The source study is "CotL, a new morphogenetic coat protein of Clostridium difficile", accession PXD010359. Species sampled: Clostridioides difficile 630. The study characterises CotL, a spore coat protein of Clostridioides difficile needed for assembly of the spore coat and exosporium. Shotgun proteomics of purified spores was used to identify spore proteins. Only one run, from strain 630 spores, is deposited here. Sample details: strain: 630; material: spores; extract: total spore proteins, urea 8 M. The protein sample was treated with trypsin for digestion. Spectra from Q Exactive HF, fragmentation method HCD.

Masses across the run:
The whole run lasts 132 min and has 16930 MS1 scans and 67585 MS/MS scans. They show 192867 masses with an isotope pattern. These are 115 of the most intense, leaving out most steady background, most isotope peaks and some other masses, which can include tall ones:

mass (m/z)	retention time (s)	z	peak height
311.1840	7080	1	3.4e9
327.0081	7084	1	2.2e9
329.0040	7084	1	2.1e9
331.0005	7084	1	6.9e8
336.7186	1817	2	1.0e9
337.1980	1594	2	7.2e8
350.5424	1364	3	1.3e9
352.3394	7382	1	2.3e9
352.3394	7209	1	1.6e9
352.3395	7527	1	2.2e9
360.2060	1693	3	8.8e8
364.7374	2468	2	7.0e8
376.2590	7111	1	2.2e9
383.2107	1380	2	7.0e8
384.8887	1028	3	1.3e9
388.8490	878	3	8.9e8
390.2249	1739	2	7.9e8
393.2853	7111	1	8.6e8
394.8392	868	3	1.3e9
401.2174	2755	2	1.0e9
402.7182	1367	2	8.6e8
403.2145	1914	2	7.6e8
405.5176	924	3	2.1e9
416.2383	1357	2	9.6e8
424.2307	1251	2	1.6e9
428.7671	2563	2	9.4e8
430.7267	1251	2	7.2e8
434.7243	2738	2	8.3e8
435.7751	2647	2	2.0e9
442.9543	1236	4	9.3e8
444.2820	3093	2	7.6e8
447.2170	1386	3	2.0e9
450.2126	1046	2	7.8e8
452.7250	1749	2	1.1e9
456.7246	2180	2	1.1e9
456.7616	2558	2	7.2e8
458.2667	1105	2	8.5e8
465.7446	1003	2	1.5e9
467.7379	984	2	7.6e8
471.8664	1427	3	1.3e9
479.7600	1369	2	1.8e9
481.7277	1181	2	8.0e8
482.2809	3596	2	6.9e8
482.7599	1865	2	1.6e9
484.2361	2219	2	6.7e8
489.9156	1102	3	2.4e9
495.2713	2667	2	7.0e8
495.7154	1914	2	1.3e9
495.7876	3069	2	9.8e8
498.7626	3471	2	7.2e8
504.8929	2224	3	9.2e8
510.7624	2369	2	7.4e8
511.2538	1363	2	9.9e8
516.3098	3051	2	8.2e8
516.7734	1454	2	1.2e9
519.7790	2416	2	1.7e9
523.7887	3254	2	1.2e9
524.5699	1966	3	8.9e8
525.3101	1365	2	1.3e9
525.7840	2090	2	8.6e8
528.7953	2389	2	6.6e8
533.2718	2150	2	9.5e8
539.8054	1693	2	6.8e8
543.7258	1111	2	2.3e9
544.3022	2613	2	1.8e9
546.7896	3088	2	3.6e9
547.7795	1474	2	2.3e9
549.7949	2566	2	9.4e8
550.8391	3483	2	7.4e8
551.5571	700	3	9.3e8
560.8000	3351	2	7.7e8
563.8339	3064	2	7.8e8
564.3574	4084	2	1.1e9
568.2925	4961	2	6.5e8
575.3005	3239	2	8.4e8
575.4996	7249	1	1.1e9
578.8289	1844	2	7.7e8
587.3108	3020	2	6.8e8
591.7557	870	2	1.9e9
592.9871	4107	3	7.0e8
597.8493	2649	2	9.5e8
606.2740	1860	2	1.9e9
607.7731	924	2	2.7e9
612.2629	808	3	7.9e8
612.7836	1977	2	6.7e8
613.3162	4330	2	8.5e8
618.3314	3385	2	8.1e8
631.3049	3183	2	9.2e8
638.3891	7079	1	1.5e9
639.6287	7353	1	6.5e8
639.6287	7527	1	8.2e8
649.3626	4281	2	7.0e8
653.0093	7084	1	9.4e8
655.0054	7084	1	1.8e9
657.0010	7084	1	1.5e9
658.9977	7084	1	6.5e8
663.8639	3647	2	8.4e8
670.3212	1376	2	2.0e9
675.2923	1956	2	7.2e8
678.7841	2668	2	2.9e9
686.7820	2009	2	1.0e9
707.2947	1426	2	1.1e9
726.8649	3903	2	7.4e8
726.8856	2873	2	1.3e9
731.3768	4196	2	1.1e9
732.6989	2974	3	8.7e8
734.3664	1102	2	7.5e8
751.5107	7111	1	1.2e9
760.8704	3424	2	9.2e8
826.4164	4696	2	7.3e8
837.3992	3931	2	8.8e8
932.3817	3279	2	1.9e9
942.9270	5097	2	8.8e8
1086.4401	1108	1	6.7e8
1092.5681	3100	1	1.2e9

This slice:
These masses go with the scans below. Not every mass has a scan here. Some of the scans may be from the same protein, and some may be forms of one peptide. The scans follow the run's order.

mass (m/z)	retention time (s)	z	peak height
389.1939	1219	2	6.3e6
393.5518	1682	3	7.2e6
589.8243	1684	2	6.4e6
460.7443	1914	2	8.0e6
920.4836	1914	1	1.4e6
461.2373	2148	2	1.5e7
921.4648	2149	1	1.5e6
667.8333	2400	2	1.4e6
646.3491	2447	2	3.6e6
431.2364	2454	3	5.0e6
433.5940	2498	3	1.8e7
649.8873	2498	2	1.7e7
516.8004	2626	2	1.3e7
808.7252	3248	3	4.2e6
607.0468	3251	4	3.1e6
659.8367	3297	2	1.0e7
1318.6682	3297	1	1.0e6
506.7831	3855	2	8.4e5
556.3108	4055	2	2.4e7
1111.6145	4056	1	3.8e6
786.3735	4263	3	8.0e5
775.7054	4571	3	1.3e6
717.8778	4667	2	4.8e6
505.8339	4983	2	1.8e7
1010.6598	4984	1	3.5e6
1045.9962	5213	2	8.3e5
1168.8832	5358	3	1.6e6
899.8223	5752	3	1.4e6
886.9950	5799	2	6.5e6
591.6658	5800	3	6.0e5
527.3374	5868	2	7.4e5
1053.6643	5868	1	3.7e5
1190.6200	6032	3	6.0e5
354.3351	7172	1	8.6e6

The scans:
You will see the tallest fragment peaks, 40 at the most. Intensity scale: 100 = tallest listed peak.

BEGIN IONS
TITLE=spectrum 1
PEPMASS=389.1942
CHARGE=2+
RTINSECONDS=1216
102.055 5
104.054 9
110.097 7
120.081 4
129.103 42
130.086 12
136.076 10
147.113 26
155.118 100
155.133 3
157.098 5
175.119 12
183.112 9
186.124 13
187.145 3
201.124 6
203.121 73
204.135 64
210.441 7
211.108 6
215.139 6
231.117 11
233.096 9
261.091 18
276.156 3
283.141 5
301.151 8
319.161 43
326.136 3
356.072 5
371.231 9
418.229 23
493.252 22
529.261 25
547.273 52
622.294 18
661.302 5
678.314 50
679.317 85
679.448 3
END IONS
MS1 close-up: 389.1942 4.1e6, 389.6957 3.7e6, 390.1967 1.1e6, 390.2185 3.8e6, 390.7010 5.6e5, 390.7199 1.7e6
Explained peaks:
ion	m/z
y1	147.113
y2	204.135
y3	319.161
y4	418.229
y5	547.273
y6	678.314
b2	231.117
y1-H2O	129.103
y1-NH3	130.086
y2-H2O	186.124
y3-H2O	301.151
y5-H2O	529.261
a2	203.121
int. ME-CO	233.096
int. ME	261.091
immonium E	102.055
immonium M	104.054
Best hit: VMEVDGK [99%]
From: Glyceraldehyde-3-phosphate dehydrogenase (gapA, Q181T9)

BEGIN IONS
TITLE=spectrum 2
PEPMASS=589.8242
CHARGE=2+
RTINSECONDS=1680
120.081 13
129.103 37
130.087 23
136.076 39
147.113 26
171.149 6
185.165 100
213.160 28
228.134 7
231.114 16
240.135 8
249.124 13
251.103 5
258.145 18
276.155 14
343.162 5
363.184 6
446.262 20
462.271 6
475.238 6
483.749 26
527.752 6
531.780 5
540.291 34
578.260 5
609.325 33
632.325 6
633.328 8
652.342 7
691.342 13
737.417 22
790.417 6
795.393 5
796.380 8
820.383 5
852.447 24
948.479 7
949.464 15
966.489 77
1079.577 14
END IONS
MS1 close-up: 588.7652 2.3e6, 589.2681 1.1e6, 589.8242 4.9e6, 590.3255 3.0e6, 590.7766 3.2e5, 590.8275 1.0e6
Explained peaks:
ion	m/z
y1	147.113
y2	276.155
y4	446.262
y5	609.325
y6	737.417
y7	852.447
y8	966.489
y8^2	483.749
y9	1079.577
y9^2	540.291
b2	213.160
b7	790.417
y1-H2O	129.103
y1-NH3	130.087
y2-H2O	258.145
y8-H2O	948.479
y8-NH3	949.464
y8-NH3^2	475.238
y9-NH3^2	531.780
a2	185.165
int. LN	228.134
int. LND	343.162
int. KYGI	462.271
immonium Y	136.076
Best hit: VLNDKYGIEK [99%]
From: Glyceraldehyde-3-phosphate dehydrogenase (gapA, Q181T9)

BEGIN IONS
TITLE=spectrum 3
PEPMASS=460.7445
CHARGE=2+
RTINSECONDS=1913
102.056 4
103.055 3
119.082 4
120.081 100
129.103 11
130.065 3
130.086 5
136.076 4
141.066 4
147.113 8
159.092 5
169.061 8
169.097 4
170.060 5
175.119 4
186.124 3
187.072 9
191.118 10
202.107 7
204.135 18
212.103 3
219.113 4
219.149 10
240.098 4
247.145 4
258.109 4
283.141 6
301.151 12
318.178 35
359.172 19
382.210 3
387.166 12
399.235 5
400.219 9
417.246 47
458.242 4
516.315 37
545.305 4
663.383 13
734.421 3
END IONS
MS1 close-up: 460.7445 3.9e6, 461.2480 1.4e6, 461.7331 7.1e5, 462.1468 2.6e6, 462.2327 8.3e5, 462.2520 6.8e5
Explained peaks:
ion	m/z
y1	147.113
y2	204.135
y3	318.178
y4	417.246
y5	516.315
y6	663.383
y7	734.421
b2	187.072
b3	258.109
y1-H2O	129.103
y1-NH3	130.086
y2-H2O	186.124
y3-NH3	301.151
y4-H2O	399.235
y4-NH3	400.219
b2-H2O	169.061
b3-H2O	240.098
b4-H2O	387.166
a1	102.056
int. AF-CO	191.118
int. AF	219.113
int. FV-CO	219.149
int. FV	247.145
immonium F	120.081
Best hit: EGAFVVNGK [99%]
From: Glyceraldehyde-3-phosphate dehydrogenase (gapA, Q181T9)

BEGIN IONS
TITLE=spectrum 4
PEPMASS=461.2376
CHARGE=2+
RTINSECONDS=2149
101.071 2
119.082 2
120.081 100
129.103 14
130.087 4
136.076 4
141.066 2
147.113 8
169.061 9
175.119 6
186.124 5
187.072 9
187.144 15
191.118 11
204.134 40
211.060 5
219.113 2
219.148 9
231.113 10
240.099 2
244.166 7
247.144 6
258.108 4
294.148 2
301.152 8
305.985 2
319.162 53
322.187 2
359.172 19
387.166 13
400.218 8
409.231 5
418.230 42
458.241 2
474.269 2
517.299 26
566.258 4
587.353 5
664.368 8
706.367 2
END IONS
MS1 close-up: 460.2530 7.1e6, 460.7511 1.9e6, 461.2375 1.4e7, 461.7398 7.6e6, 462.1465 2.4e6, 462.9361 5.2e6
Compared with scan 3, this peptide measures about 0.99 Da heavier. Shared peaks include that scan's b2, b3, y1 and y2. Moved by the same mass: scan 3's y3 to 319.162, y4 to 418.230, y5 to 517.299, y6 to 664.368.
Explained peaks:
ion	m/z
y1	147.113
y2	204.134
y3	319.162
y4	418.230
y5	517.299
y6	664.368
b2	187.072
b3	258.108
y1-H2O	129.103
y1-NH3	130.087
y2-H2O	186.124
y3-H2O	301.152
y4-H2O	400.218
b2-H2O	169.061
b3-H2O	240.099
b4-H2O	387.166
int. AF-CO	191.118
int. AF	219.113
int. FV-CO	219.148
int. FV	247.144
immonium F	120.081
Best hit: EGAFVVN[+0.9840]GK [99%]
From: Glyceraldehyde-3-phosphate dehydrogenase (gapA, Q181T9)

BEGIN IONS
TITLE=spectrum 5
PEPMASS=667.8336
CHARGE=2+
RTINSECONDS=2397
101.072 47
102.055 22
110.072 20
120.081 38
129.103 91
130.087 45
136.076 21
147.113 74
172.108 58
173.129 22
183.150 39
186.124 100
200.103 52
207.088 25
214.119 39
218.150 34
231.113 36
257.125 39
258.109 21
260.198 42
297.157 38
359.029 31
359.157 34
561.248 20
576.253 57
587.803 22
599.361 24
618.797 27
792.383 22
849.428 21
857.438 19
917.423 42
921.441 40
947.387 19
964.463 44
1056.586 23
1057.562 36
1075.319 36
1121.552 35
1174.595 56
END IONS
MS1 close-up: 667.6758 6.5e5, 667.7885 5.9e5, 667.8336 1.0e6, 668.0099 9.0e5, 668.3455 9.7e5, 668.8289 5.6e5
Explained peaks:
ion	m/z
y1	147.113
y8	921.441
y10	1121.552
b2	214.119
y1-H2O	129.103
y1-NH3	130.087
y8-CH4SO	857.438
b3-H2O	297.157
a2	186.124
int. NAA	257.125
immonium E	102.055
Best hit: NVTVEEINAAM[+15.9949]K [90%]
From: Glyceraldehyde-3-phosphate dehydrogenase (gapA, Q181T9)

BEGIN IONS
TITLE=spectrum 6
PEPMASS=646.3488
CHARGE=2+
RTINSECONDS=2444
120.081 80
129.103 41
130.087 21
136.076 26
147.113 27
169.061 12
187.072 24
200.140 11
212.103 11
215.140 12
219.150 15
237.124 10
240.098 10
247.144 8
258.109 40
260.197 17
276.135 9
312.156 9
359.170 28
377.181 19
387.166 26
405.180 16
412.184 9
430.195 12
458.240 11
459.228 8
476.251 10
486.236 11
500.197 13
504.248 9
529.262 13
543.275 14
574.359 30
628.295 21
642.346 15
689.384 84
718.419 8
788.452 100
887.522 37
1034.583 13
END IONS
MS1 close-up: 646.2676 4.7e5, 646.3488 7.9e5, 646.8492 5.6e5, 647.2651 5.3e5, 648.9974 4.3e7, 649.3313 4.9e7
Relative to scan 4, the neutral mass is about 370.22 Da heavier. Recurring here: that scan's b2, b3 and y1. Shifted by that mass: that scan's y2 to 574.359 (y5 here), y3 to 689.384 (y6 here), y4 to 788.452 (y7 here), y5 to 887.522 (y8 here), y6 to 1034.583 (y9 here).
Explained peaks:
ion	m/z
y1	147.113
y2	260.197
y5	574.359
y6	689.384
y7	788.452
y8	887.522
y9	1034.583
b2	187.072
b3	258.109
b4	405.180
b5	504.248
y1-H2O	129.103
y1-NH3	130.087
b2-H2O	169.061
b3-H2O	240.098
b4-H2O	387.166
b5-H2O	486.236
a4	377.181
a5	476.251
int. FV-CO	219.150
int. FV	247.144
int. GAF	276.135
int. N[+0.9840]GKE	430.195
immonium F	120.081
Best hit: EGAFVVN[+0.9840]GKEIK [99%]
From: Glyceraldehyde-3-phosphate dehydrogenase (gapA, Q181T9)

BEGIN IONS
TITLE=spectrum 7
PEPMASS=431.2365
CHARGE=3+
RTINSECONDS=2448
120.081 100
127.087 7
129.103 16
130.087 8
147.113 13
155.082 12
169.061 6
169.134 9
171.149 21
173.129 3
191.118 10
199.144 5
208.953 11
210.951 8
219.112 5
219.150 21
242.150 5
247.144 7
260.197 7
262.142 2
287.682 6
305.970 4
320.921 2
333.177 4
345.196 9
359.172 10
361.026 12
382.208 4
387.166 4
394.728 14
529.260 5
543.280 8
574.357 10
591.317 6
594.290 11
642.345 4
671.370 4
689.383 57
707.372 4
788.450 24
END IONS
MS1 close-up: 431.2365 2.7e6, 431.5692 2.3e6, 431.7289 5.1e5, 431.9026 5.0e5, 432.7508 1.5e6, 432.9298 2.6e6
The same neutral mass as scan 6, at another charge and at about the same time. Recurring here: scan 6's y1, y2, y5, y6 and y7.
Explained peaks:
ion	m/z
y1	147.113
y2	260.197
y5	574.357
y5^2	287.682
y6	689.383
y6^2	345.196
y7	788.450
y7^2	394.728
y1-H2O	129.103
y1-NH3	130.087
y6-H2O	671.370
b2-H2O	169.061
b4-H2O	387.166
int. VV-CO	171.149
int. AF-CO	191.118
int. VV	199.144
int. AF	219.112
int. FV-CO	219.150
int. FV	247.144
immonium F	120.081
Best hit: EGAFVVN[+0.9840]GKEIK [80%]; or another sequence or form [20%]
From: Glyceraldehyde-3-phosphate dehydrogenase (gapA, Q181T9), if the peptide is right

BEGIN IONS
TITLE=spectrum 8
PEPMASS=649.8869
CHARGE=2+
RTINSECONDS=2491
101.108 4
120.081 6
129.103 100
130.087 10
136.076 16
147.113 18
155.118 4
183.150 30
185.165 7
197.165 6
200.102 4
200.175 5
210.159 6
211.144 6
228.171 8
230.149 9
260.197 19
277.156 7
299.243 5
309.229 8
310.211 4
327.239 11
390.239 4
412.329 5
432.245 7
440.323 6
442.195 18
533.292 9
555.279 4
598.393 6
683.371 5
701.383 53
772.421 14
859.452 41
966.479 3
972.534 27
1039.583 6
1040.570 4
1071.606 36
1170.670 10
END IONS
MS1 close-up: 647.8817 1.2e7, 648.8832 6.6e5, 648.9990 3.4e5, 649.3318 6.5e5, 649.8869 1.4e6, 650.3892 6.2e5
Explained peaks:
ion	m/z
y1	147.113
y2	260.197
y4	432.245
y5	533.292
y7	701.383
y8	772.421
y9	859.452
y10	972.534
y11	1071.606
y12	1170.670
b2	228.171
b3	327.239
b4	440.323
b6	598.393
b11	1039.583
y1-H2O	129.103
y1-NH3	130.087
y7-H2O	683.371
b2-H2O	210.159
b2-NH3	211.144
b3-H2O	309.229
b3-NH3	310.211
a1	101.108
a2	200.175
a3	299.243
a4	412.329
int. PATGD	442.195
int. PATGDL	555.279
Best hit: KVVISAPATGDLK [99%]
From: Glyceraldehyde-3-phosphate dehydrogenase (gapA, Q181T9)

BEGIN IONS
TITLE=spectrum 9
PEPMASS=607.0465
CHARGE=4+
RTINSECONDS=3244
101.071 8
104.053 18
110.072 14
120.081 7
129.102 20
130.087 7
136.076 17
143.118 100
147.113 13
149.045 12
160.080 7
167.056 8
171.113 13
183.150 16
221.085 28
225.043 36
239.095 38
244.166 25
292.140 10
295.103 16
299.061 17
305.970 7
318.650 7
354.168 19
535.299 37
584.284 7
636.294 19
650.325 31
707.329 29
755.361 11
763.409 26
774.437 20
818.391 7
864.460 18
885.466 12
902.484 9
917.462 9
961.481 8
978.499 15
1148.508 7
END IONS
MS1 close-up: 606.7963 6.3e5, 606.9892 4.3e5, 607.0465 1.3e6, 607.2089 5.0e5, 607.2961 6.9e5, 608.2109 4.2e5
Explained peaks:
ion	m/z
y1	147.113
y2	244.166
y5	535.299
y6	650.325
y7	763.409
y8	864.460
y9	978.499
b2	171.113
y1-H2O	129.102
y1-NH3	130.087
y9-NH3	961.481
a2	143.118
int. GPH	292.140
immonium Q	101.071
immonium M	104.053
immonium H	110.072
immonium Y	136.076
Best hit: GLMTTIHAYTNDQNTLDGPHPK picked at isotope +1 [90%]
From: Glyceraldehyde-3-phosphate dehydrogenase (gapA, Q181T9)

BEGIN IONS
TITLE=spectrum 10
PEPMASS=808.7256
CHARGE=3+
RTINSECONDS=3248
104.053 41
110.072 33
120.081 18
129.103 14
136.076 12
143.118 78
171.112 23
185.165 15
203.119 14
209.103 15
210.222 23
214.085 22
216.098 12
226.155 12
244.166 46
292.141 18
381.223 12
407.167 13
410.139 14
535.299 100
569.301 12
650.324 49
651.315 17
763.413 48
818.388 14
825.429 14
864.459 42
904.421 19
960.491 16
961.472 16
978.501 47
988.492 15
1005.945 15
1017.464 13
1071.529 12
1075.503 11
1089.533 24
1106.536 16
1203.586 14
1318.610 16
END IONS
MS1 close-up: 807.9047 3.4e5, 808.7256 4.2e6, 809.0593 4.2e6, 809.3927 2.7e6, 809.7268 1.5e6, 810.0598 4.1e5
Explained peaks:
ion	m/z
y2	244.166
y3	381.223
y5	535.299
y6	650.324
y7	763.413
y8	864.459
y9	978.501
y16^2	904.421
b2	171.112
b8	825.429
b9	988.492
b10	1089.533
b11	1203.586
b12	1318.610
y1-H2O	129.103
y2-H2O	226.155
y9-H2O	960.491
y9-NH3	961.472
b10-H2O	1071.529
a2	143.118
int. HA	209.103
int. TN	216.098
int. GPH	292.141
int. DGPH	407.167
immonium M	104.053
immonium H	110.072
immonium Y	136.076
Best hit: GLMTTIHAYTNDQNTLDGPHPK [99%]
From: Glyceraldehyde-3-phosphate dehydrogenase (gapA, Q181T9)

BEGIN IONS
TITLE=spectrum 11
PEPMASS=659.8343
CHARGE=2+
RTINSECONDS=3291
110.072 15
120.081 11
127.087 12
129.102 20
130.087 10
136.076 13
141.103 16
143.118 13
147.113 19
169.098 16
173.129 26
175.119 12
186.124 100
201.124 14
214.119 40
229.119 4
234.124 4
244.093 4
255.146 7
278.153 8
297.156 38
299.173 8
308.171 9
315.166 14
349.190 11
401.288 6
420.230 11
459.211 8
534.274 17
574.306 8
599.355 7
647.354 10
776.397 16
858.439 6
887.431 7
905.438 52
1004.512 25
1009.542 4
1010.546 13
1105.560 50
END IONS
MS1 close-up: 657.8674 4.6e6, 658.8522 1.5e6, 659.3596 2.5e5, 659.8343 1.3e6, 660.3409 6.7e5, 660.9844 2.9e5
Compared with scan 5, the neutral mass is about 16.00 Da lighter. Recurring here: that scan's b2 and y1. Shifted by that mass: scan 5's y8 to 905.438, y10 to 1105.560.
Explained peaks:
ion	m/z
y1	147.113
y2	278.153
y3	349.190
y4	420.230
y5	534.274
y6	647.354
y7	776.397
y8	905.438
y9	1004.512
y10	1105.560
b2	214.119
b3	315.166
y1-H2O	129.102
y1-NH3	130.087
y8-H2O	887.431
b3-H2O	297.156
a2	186.124
int. VT-CO	173.129
int. VT	201.124
int. VE	229.119
int. INA	299.173
int. TVEE	459.211
Best hit: NVTVEEINAAMK [99%]
From: Glyceraldehyde-3-phosphate dehydrogenase (gapA, Q181T9)

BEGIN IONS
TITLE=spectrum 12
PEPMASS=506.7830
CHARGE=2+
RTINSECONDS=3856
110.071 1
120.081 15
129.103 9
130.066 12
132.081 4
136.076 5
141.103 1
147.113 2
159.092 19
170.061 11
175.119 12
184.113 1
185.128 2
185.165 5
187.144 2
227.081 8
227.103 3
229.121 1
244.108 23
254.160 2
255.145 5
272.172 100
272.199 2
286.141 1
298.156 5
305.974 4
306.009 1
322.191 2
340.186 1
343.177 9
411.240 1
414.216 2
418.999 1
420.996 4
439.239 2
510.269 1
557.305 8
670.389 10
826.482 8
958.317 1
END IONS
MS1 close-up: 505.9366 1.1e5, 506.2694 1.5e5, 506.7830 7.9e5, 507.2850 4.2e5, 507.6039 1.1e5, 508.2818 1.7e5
Explained peaks:
ion	m/z
y1	175.119
y2	272.172
y5	557.305
y6	670.389
y8	826.482
b2	244.108
b3	343.177
y2-H2O	254.160
y2-NH3	255.145
int. IA	185.128
int. AVD	286.141
immonium W	159.092
Best hit: WGVIAVDPR [99%]
From: G5 domain protein (CD630_15750, Q186C8)

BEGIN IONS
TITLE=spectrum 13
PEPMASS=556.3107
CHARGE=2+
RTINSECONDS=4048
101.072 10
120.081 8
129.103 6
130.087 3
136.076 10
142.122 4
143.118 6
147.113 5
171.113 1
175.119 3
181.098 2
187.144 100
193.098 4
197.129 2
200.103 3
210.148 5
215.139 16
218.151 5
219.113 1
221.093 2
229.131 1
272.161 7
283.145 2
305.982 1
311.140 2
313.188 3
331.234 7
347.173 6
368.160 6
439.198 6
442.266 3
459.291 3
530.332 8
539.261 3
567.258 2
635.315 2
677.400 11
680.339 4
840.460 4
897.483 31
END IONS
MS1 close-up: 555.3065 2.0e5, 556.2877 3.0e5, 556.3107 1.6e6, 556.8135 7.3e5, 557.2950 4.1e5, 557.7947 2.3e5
Explained peaks:
ion	m/z
y1	147.113
y2	218.151
y3	331.234
y4	459.291
y5	530.332
y6	677.400
y7	840.460
y8	897.483
b2	215.139
b3	272.161
y1-H2O	129.103
y1-NH3	130.087
y4-NH3	442.266
b2-H2O	197.129
b6-H2O	635.315
a2	187.144
int. LG-CO	143.118
int. LG	171.113
int. GY-CO	193.098
int. AQ	200.103
int. FA	219.113
int. GY	221.093
int. YF-CO	283.145
int. YF	311.140
int. AQL	313.188
int. FAQ	347.173
int. GYF	368.160
int. GYFA	439.198
immonium Q	101.072
immonium F	120.081
immonium Y	136.076
Best hit: TLGYFAQLAK [99%]
From: Glyceraldehyde-3-phosphate dehydrogenase (gapA, Q181T9)

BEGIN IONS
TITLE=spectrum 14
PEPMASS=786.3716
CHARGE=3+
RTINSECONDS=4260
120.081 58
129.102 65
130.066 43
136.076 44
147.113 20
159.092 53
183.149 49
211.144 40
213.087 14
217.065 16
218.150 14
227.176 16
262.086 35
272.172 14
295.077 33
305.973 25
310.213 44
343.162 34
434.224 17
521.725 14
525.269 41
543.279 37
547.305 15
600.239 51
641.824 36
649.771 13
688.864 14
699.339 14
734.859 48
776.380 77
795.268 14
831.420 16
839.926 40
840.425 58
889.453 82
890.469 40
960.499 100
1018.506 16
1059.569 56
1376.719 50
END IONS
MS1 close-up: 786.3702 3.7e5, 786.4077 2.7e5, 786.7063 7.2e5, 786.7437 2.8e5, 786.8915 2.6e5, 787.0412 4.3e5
Explained peaks:
ion	m/z
y1	147.113
y2	218.150
y4	434.224
y5	547.305
y7	776.380
y8	889.453
y9	960.499
y10	1059.569
b2	295.077
b6	795.268
b9^2	600.239
b10^2	649.771
y1-H2O	129.102
int. IND	343.162
immonium F	120.081
Best hit: M[+15.9949]M[+15.9949]EQQDKFEVVAINDLTDAK [99%]
From: Glyceraldehyde-3-phosphate dehydrogenase (gapA, Q181T9)

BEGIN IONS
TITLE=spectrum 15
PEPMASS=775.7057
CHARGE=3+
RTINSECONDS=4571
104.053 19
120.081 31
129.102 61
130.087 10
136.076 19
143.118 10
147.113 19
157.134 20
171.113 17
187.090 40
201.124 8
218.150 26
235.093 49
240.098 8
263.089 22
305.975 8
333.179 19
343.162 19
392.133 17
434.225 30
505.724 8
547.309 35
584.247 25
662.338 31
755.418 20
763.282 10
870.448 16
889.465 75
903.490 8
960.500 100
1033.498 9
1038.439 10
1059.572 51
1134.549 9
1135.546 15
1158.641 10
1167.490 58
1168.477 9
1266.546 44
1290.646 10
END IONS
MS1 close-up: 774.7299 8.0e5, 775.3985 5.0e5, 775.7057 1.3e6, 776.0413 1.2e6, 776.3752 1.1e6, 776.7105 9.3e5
Compared with scan 14, the neutral mass is about 32.00 Da lighter. Recurring here: scan 14's y1, y2, y4, y5, y8, y9 and y10. Shifted by that mass, divided by the ion's charge: that scan's b6 to 763.282, b9^2 to 584.247.
Explained peaks:
ion	m/z
y1	147.113
y2	218.150
y3	333.179
y4	434.225
y5	547.309
y6	662.338
y8	889.465
y9	960.500
y10	1059.572
y11	1158.641
b2	263.089
b3	392.133
b6	763.282
b8	1038.439
b9	1167.490
b9^2	584.247
b10	1266.546
y1-H2O	129.102
y1-NH3	130.087
y2-NH3	201.124
a2	235.093
int. VA-CO	143.118
int. VA	171.113
int. IND	343.162
immonium M	104.053
immonium F	120.081
Best hit: MMEQQDKFEVVAINDLTDAK [99%]
From: Glyceraldehyde-3-phosphate dehydrogenase (gapA, Q181T9)

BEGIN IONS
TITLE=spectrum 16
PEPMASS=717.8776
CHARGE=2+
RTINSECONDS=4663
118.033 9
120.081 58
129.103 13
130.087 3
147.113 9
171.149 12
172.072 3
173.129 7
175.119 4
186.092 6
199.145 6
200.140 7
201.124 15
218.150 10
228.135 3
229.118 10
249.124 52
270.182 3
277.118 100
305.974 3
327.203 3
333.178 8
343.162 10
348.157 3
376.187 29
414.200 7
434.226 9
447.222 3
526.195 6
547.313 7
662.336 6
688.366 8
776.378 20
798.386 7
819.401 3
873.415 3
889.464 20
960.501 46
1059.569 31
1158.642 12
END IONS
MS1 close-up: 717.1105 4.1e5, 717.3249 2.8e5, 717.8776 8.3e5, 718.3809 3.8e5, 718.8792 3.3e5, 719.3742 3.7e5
Relative to scan 15, the neutral mass is about 890.35 Da lighter. Shared peaks include scan 15's y3, y4, y5, y6, y8, y9, y10 and y11. Shifted by that mass: that scan's b10 to 376.187 (b3 here).
Explained peaks:
ion	m/z
y1	147.113
y2	218.150
y3	333.178
y4	434.226
y5	547.313
y6	662.336
y7	776.378
y8	889.464
y9	960.501
y10	1059.569
y11	1158.642
b2	277.118
b3	376.187
y1-H2O	129.103
y1-NH3	130.087
y2-H2O	200.140
y2-NH3	201.124
a2	249.124
int. VV-CO	171.149
int. VV	199.145
int. IN	228.135
int. EV	229.118
int. VVA	270.182
int. IND	343.162
int. AIND	414.200
immonium F	120.081
Best hit: FEVVAINDLTDAK [99%]
From: Glyceraldehyde-3-phosphate dehydrogenase (gapA, Q181T9)

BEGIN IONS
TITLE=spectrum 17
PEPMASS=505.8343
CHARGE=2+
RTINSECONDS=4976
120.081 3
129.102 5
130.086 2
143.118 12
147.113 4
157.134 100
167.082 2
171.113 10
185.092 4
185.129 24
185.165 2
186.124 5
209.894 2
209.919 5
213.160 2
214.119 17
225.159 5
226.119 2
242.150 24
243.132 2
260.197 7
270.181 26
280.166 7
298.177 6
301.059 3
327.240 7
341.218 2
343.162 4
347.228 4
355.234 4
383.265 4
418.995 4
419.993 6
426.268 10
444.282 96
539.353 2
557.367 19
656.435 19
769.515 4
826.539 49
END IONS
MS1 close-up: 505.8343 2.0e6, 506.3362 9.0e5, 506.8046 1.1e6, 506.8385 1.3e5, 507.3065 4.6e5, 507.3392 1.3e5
Explained peaks:
ion	m/z
y1	147.113
y2	260.197
y3	347.228
y4	444.282
y5	557.367
y6	656.435
y7	769.515
y8	826.539
b2	185.129
b3	242.150
b4	355.234
y1-H2O	129.102
y1-NH3	130.086
y4-H2O	426.268
y5-H2O	539.353
y5-H2O^2	270.181
a2	157.134
a4	327.240
int. IG-CO	143.118
int. PS-H2O	167.082
int. IG	171.113
int. PS	185.092
int. LV-CO	185.165
int. LV	213.160
int. IPS-H2O	280.166
int. IPS	298.177
int. IGLV	383.265
Best hit: AIGLVIPSLK [99%]
From: Glyceraldehyde-3-phosphate dehydrogenase (gapA, Q181T9)

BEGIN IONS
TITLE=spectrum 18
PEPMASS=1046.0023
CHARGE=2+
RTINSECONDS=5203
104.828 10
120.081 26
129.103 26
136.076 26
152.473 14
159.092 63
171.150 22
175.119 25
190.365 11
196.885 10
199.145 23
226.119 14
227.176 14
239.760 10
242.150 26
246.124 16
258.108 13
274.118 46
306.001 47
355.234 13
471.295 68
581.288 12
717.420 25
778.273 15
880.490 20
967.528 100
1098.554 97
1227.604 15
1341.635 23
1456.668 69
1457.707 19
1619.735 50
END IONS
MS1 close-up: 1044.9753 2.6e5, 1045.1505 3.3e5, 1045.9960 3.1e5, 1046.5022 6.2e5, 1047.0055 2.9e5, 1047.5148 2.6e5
Explained peaks:
ion	m/z
y1	175.119
y6	717.420
y7	880.490
y8	967.528
y9	1098.554
y10	1227.604
y11	1341.635
y12	1456.668
y13	1619.735
b2	199.145
a2	171.150
int. LI	227.176
int. QL	242.150
int. SW-CO	246.124
int. SW	274.118
int. QLI	355.234
immonium Y	136.076
immonium W	159.092
Best hit: VVSWYDNEMSYTSQLIR [90%]
From: Glyceraldehyde-3-phosphate dehydrogenase (gapA, Q181T9)

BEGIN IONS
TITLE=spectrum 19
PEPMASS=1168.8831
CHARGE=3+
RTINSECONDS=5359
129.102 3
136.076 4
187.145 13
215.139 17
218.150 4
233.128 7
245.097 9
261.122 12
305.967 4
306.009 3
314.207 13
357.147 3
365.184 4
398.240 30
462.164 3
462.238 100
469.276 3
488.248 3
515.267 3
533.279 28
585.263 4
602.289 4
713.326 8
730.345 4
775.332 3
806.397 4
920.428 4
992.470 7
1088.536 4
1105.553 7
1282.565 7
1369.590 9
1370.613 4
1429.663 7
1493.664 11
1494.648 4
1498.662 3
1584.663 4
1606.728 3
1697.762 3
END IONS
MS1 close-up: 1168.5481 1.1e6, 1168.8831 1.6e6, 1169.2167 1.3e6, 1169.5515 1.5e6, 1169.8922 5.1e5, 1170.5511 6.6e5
Explained peaks:
ion	m/z
y2	218.150
y3	365.184
y4	462.238
y5	533.279
y7	806.397
y8	920.428
y11	1282.565
y12	1369.590
y15	1584.663
y16	1697.762
b2	215.139
b3	314.207
b9	992.470
b10	1105.553
y1-H2O	129.102
y4-CH4SO	398.240
y5-CH4SO	469.276
b10-NH3	1088.536
a2	187.145
int. PM[+15.9949]	245.097
Best hit: TIVFNTNSDILDGSETVISGASC[+57.0215]TTNC[+57.0215]LAPM[+15.9949]AK picked at isotope +1 [90%]
From: Glyceraldehyde-3-phosphate dehydrogenase (gapA, Q181T9)

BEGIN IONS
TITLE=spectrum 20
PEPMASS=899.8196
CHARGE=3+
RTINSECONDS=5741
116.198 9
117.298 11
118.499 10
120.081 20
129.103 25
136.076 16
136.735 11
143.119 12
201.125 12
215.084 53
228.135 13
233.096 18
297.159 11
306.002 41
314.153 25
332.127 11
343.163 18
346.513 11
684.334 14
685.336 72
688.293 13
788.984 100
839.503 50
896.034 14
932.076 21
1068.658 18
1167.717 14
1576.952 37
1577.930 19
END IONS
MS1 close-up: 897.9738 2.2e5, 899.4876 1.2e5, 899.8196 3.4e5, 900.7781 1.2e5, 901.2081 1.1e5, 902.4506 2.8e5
Explained peaks: none made
Best hit: no peptide assigned

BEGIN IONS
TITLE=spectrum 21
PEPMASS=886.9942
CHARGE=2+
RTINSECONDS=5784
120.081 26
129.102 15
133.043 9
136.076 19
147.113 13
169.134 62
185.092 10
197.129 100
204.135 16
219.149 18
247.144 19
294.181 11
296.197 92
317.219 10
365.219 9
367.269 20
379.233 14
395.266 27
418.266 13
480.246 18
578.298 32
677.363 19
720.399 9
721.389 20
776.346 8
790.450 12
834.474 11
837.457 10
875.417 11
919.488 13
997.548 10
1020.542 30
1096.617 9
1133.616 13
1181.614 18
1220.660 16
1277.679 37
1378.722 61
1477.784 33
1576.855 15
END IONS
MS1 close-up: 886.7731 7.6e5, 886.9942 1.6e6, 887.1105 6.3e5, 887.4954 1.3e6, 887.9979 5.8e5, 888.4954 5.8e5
Explained peaks:
ion	m/z
y1	147.113
y2	204.135
y3	317.219
y4	418.266
y5	578.298
y6	677.363
y7	790.450
y8	919.488
y9	1020.542
y10	1133.616
y11	1220.660
y12	1277.679
y13	1378.722
y14	1477.784
y15	1576.855
y16^2	837.457
b2	197.129
b3	296.197
b4	395.266
b11	1096.617
y1-H2O	129.102
a2	169.134
a4	367.269
immonium C(cam)	133.043
Best hit: VPVVTGSITELVC[+57.0215]TLGK [99%]
From: Glyceraldehyde-3-phosphate dehydrogenase (gapA, Q181T9)
Probable second peptide in the scan: VFIDEGDVILC[+57.0215]ESPSYIGAINAFK (3+), giving b2 247.144, y2 294.181, y3 365.219, y7 720.399, b7 776.346, b8 875.417

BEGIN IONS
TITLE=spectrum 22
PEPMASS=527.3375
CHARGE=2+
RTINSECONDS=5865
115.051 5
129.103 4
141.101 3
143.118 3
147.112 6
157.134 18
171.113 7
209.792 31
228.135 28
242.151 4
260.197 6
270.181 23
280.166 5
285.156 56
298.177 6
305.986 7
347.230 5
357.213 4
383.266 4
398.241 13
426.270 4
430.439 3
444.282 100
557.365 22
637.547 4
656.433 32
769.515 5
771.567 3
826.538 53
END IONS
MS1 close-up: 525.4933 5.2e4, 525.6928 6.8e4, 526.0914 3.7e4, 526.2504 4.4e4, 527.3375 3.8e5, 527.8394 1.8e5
Against scan 17, the neutral mass is about 43.01 Da heavier. Shared peaks include that scan's y1, y2, y3, y4, y5, y6, y7 and y8. Moved by the same mass: that scan's b2 to 228.135, b3 to 285.156, b4 to 398.241.
Explained peaks:
ion	m/z
y1	147.112
y2	260.197
y3	347.230
y4	444.282
y5	557.365
y6	656.433
y7	769.515
y8	826.538
b1	115.051
b2	228.135
b3	285.156
b4	398.241
y1-H2O	129.103
y4-H2O	426.270
y5-H2O^2	270.181
int. IG-CO	143.118
int. IG	171.113
int. IPS-H2O	280.166
int. IPS	298.177
int. IGLV	383.266
Best hit: [+43.0058]-AIGLVIPSLK [90%]
From: Glyceraldehyde-3-phosphate dehydrogenase (gapA, Q181T9)

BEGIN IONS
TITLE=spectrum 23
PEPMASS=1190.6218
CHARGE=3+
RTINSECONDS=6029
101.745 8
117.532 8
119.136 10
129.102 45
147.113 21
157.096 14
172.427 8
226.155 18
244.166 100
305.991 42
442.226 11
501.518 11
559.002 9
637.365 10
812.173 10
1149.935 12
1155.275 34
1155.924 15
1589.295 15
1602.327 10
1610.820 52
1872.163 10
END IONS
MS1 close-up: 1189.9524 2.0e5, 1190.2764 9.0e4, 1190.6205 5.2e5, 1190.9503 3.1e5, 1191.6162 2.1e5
Explained peaks: none made
Best hit: no peptide assigned

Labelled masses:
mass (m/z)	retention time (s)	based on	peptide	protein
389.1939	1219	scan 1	VMEVDGK	gapA
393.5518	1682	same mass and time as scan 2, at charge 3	VLNDKYGIEK	gapA
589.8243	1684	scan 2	VLNDKYGIEK	gapA
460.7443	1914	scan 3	EGAFVVNGK	gapA
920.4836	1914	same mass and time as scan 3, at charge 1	EGAFVVNGK	gapA
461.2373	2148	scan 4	EGAFVVN[+0.9840]GK	gapA
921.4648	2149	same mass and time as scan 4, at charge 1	EGAFVVN[+0.9840]GK	gapA
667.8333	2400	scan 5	NVTVEEINAAM[+15.9949]K	gapA
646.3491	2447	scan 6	EGAFVVN[+0.9840]GKEIK	gapA
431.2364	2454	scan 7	EGAFVVN[+0.9840]GKEIK (uncertain)	gapA, if the peptide is right
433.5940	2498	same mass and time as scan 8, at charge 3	KVVISAPATGDLK	gapA
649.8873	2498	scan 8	KVVISAPATGDLK	gapA
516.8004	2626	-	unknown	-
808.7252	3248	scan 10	GLMTTIHAYTNDQNTLDGPHPK	gapA
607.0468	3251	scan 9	GLMTTIHAYTNDQNTLDGPHPK picked at isotope +1	gapA
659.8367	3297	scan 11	NVTVEEINAAMK	gapA
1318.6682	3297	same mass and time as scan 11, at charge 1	NVTVEEINAAMK	gapA
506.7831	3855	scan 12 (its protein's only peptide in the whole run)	WGVIAVDPR	G5 domain protein (Q186C8) (rests on one peptide)
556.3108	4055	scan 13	TLGYFAQLAK	gapA
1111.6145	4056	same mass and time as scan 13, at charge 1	TLGYFAQLAK	gapA
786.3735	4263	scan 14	M[+15.9949]M[+15.9949]EQQDKFEVVAINDLTDAK	gapA
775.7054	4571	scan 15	MMEQQDKFEVVAINDLTDAK	gapA
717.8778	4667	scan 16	FEVVAINDLTDAK	gapA
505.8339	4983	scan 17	AIGLVIPSLK	gapA
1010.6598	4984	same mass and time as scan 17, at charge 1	AIGLVIPSLK	gapA
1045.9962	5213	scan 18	VVSWYDNEMSYTSQLIR	gapA
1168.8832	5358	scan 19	TIVFNTNSDILDGSETVISGASC[+57.0215]TTNC[+57.0215]LAPM[+15.9949]AK picked at isotope +1	gapA
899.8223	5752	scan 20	unknown	-
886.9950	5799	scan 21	VPVVTGSITELVC[+57.0215]TLGK	gapA
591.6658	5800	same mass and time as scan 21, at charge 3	VPVVTGSITELVC[+57.0215]TLGK	gapA
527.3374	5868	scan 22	[+43.0058]-AIGLVIPSLK	gapA
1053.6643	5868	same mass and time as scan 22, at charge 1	[+43.0058]-AIGLVIPSLK	gapA
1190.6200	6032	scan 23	unknown	-
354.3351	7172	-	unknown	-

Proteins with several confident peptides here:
- Scans 1, 2, 3, 4, 5, 6, 8, 9, 10, 11, 13, 14, 15, 16, 17, 18, 19, 21 and 22: 14 peptides of Glyceraldehyde-3-phosphate dehydrogenase (gapA, Q181T9). These scans cover residues 20-39, 62-73, 116-193, 216-225, 235-263, 298-304 and 309-335 of its 335 residues. Scan 7 may belong here too.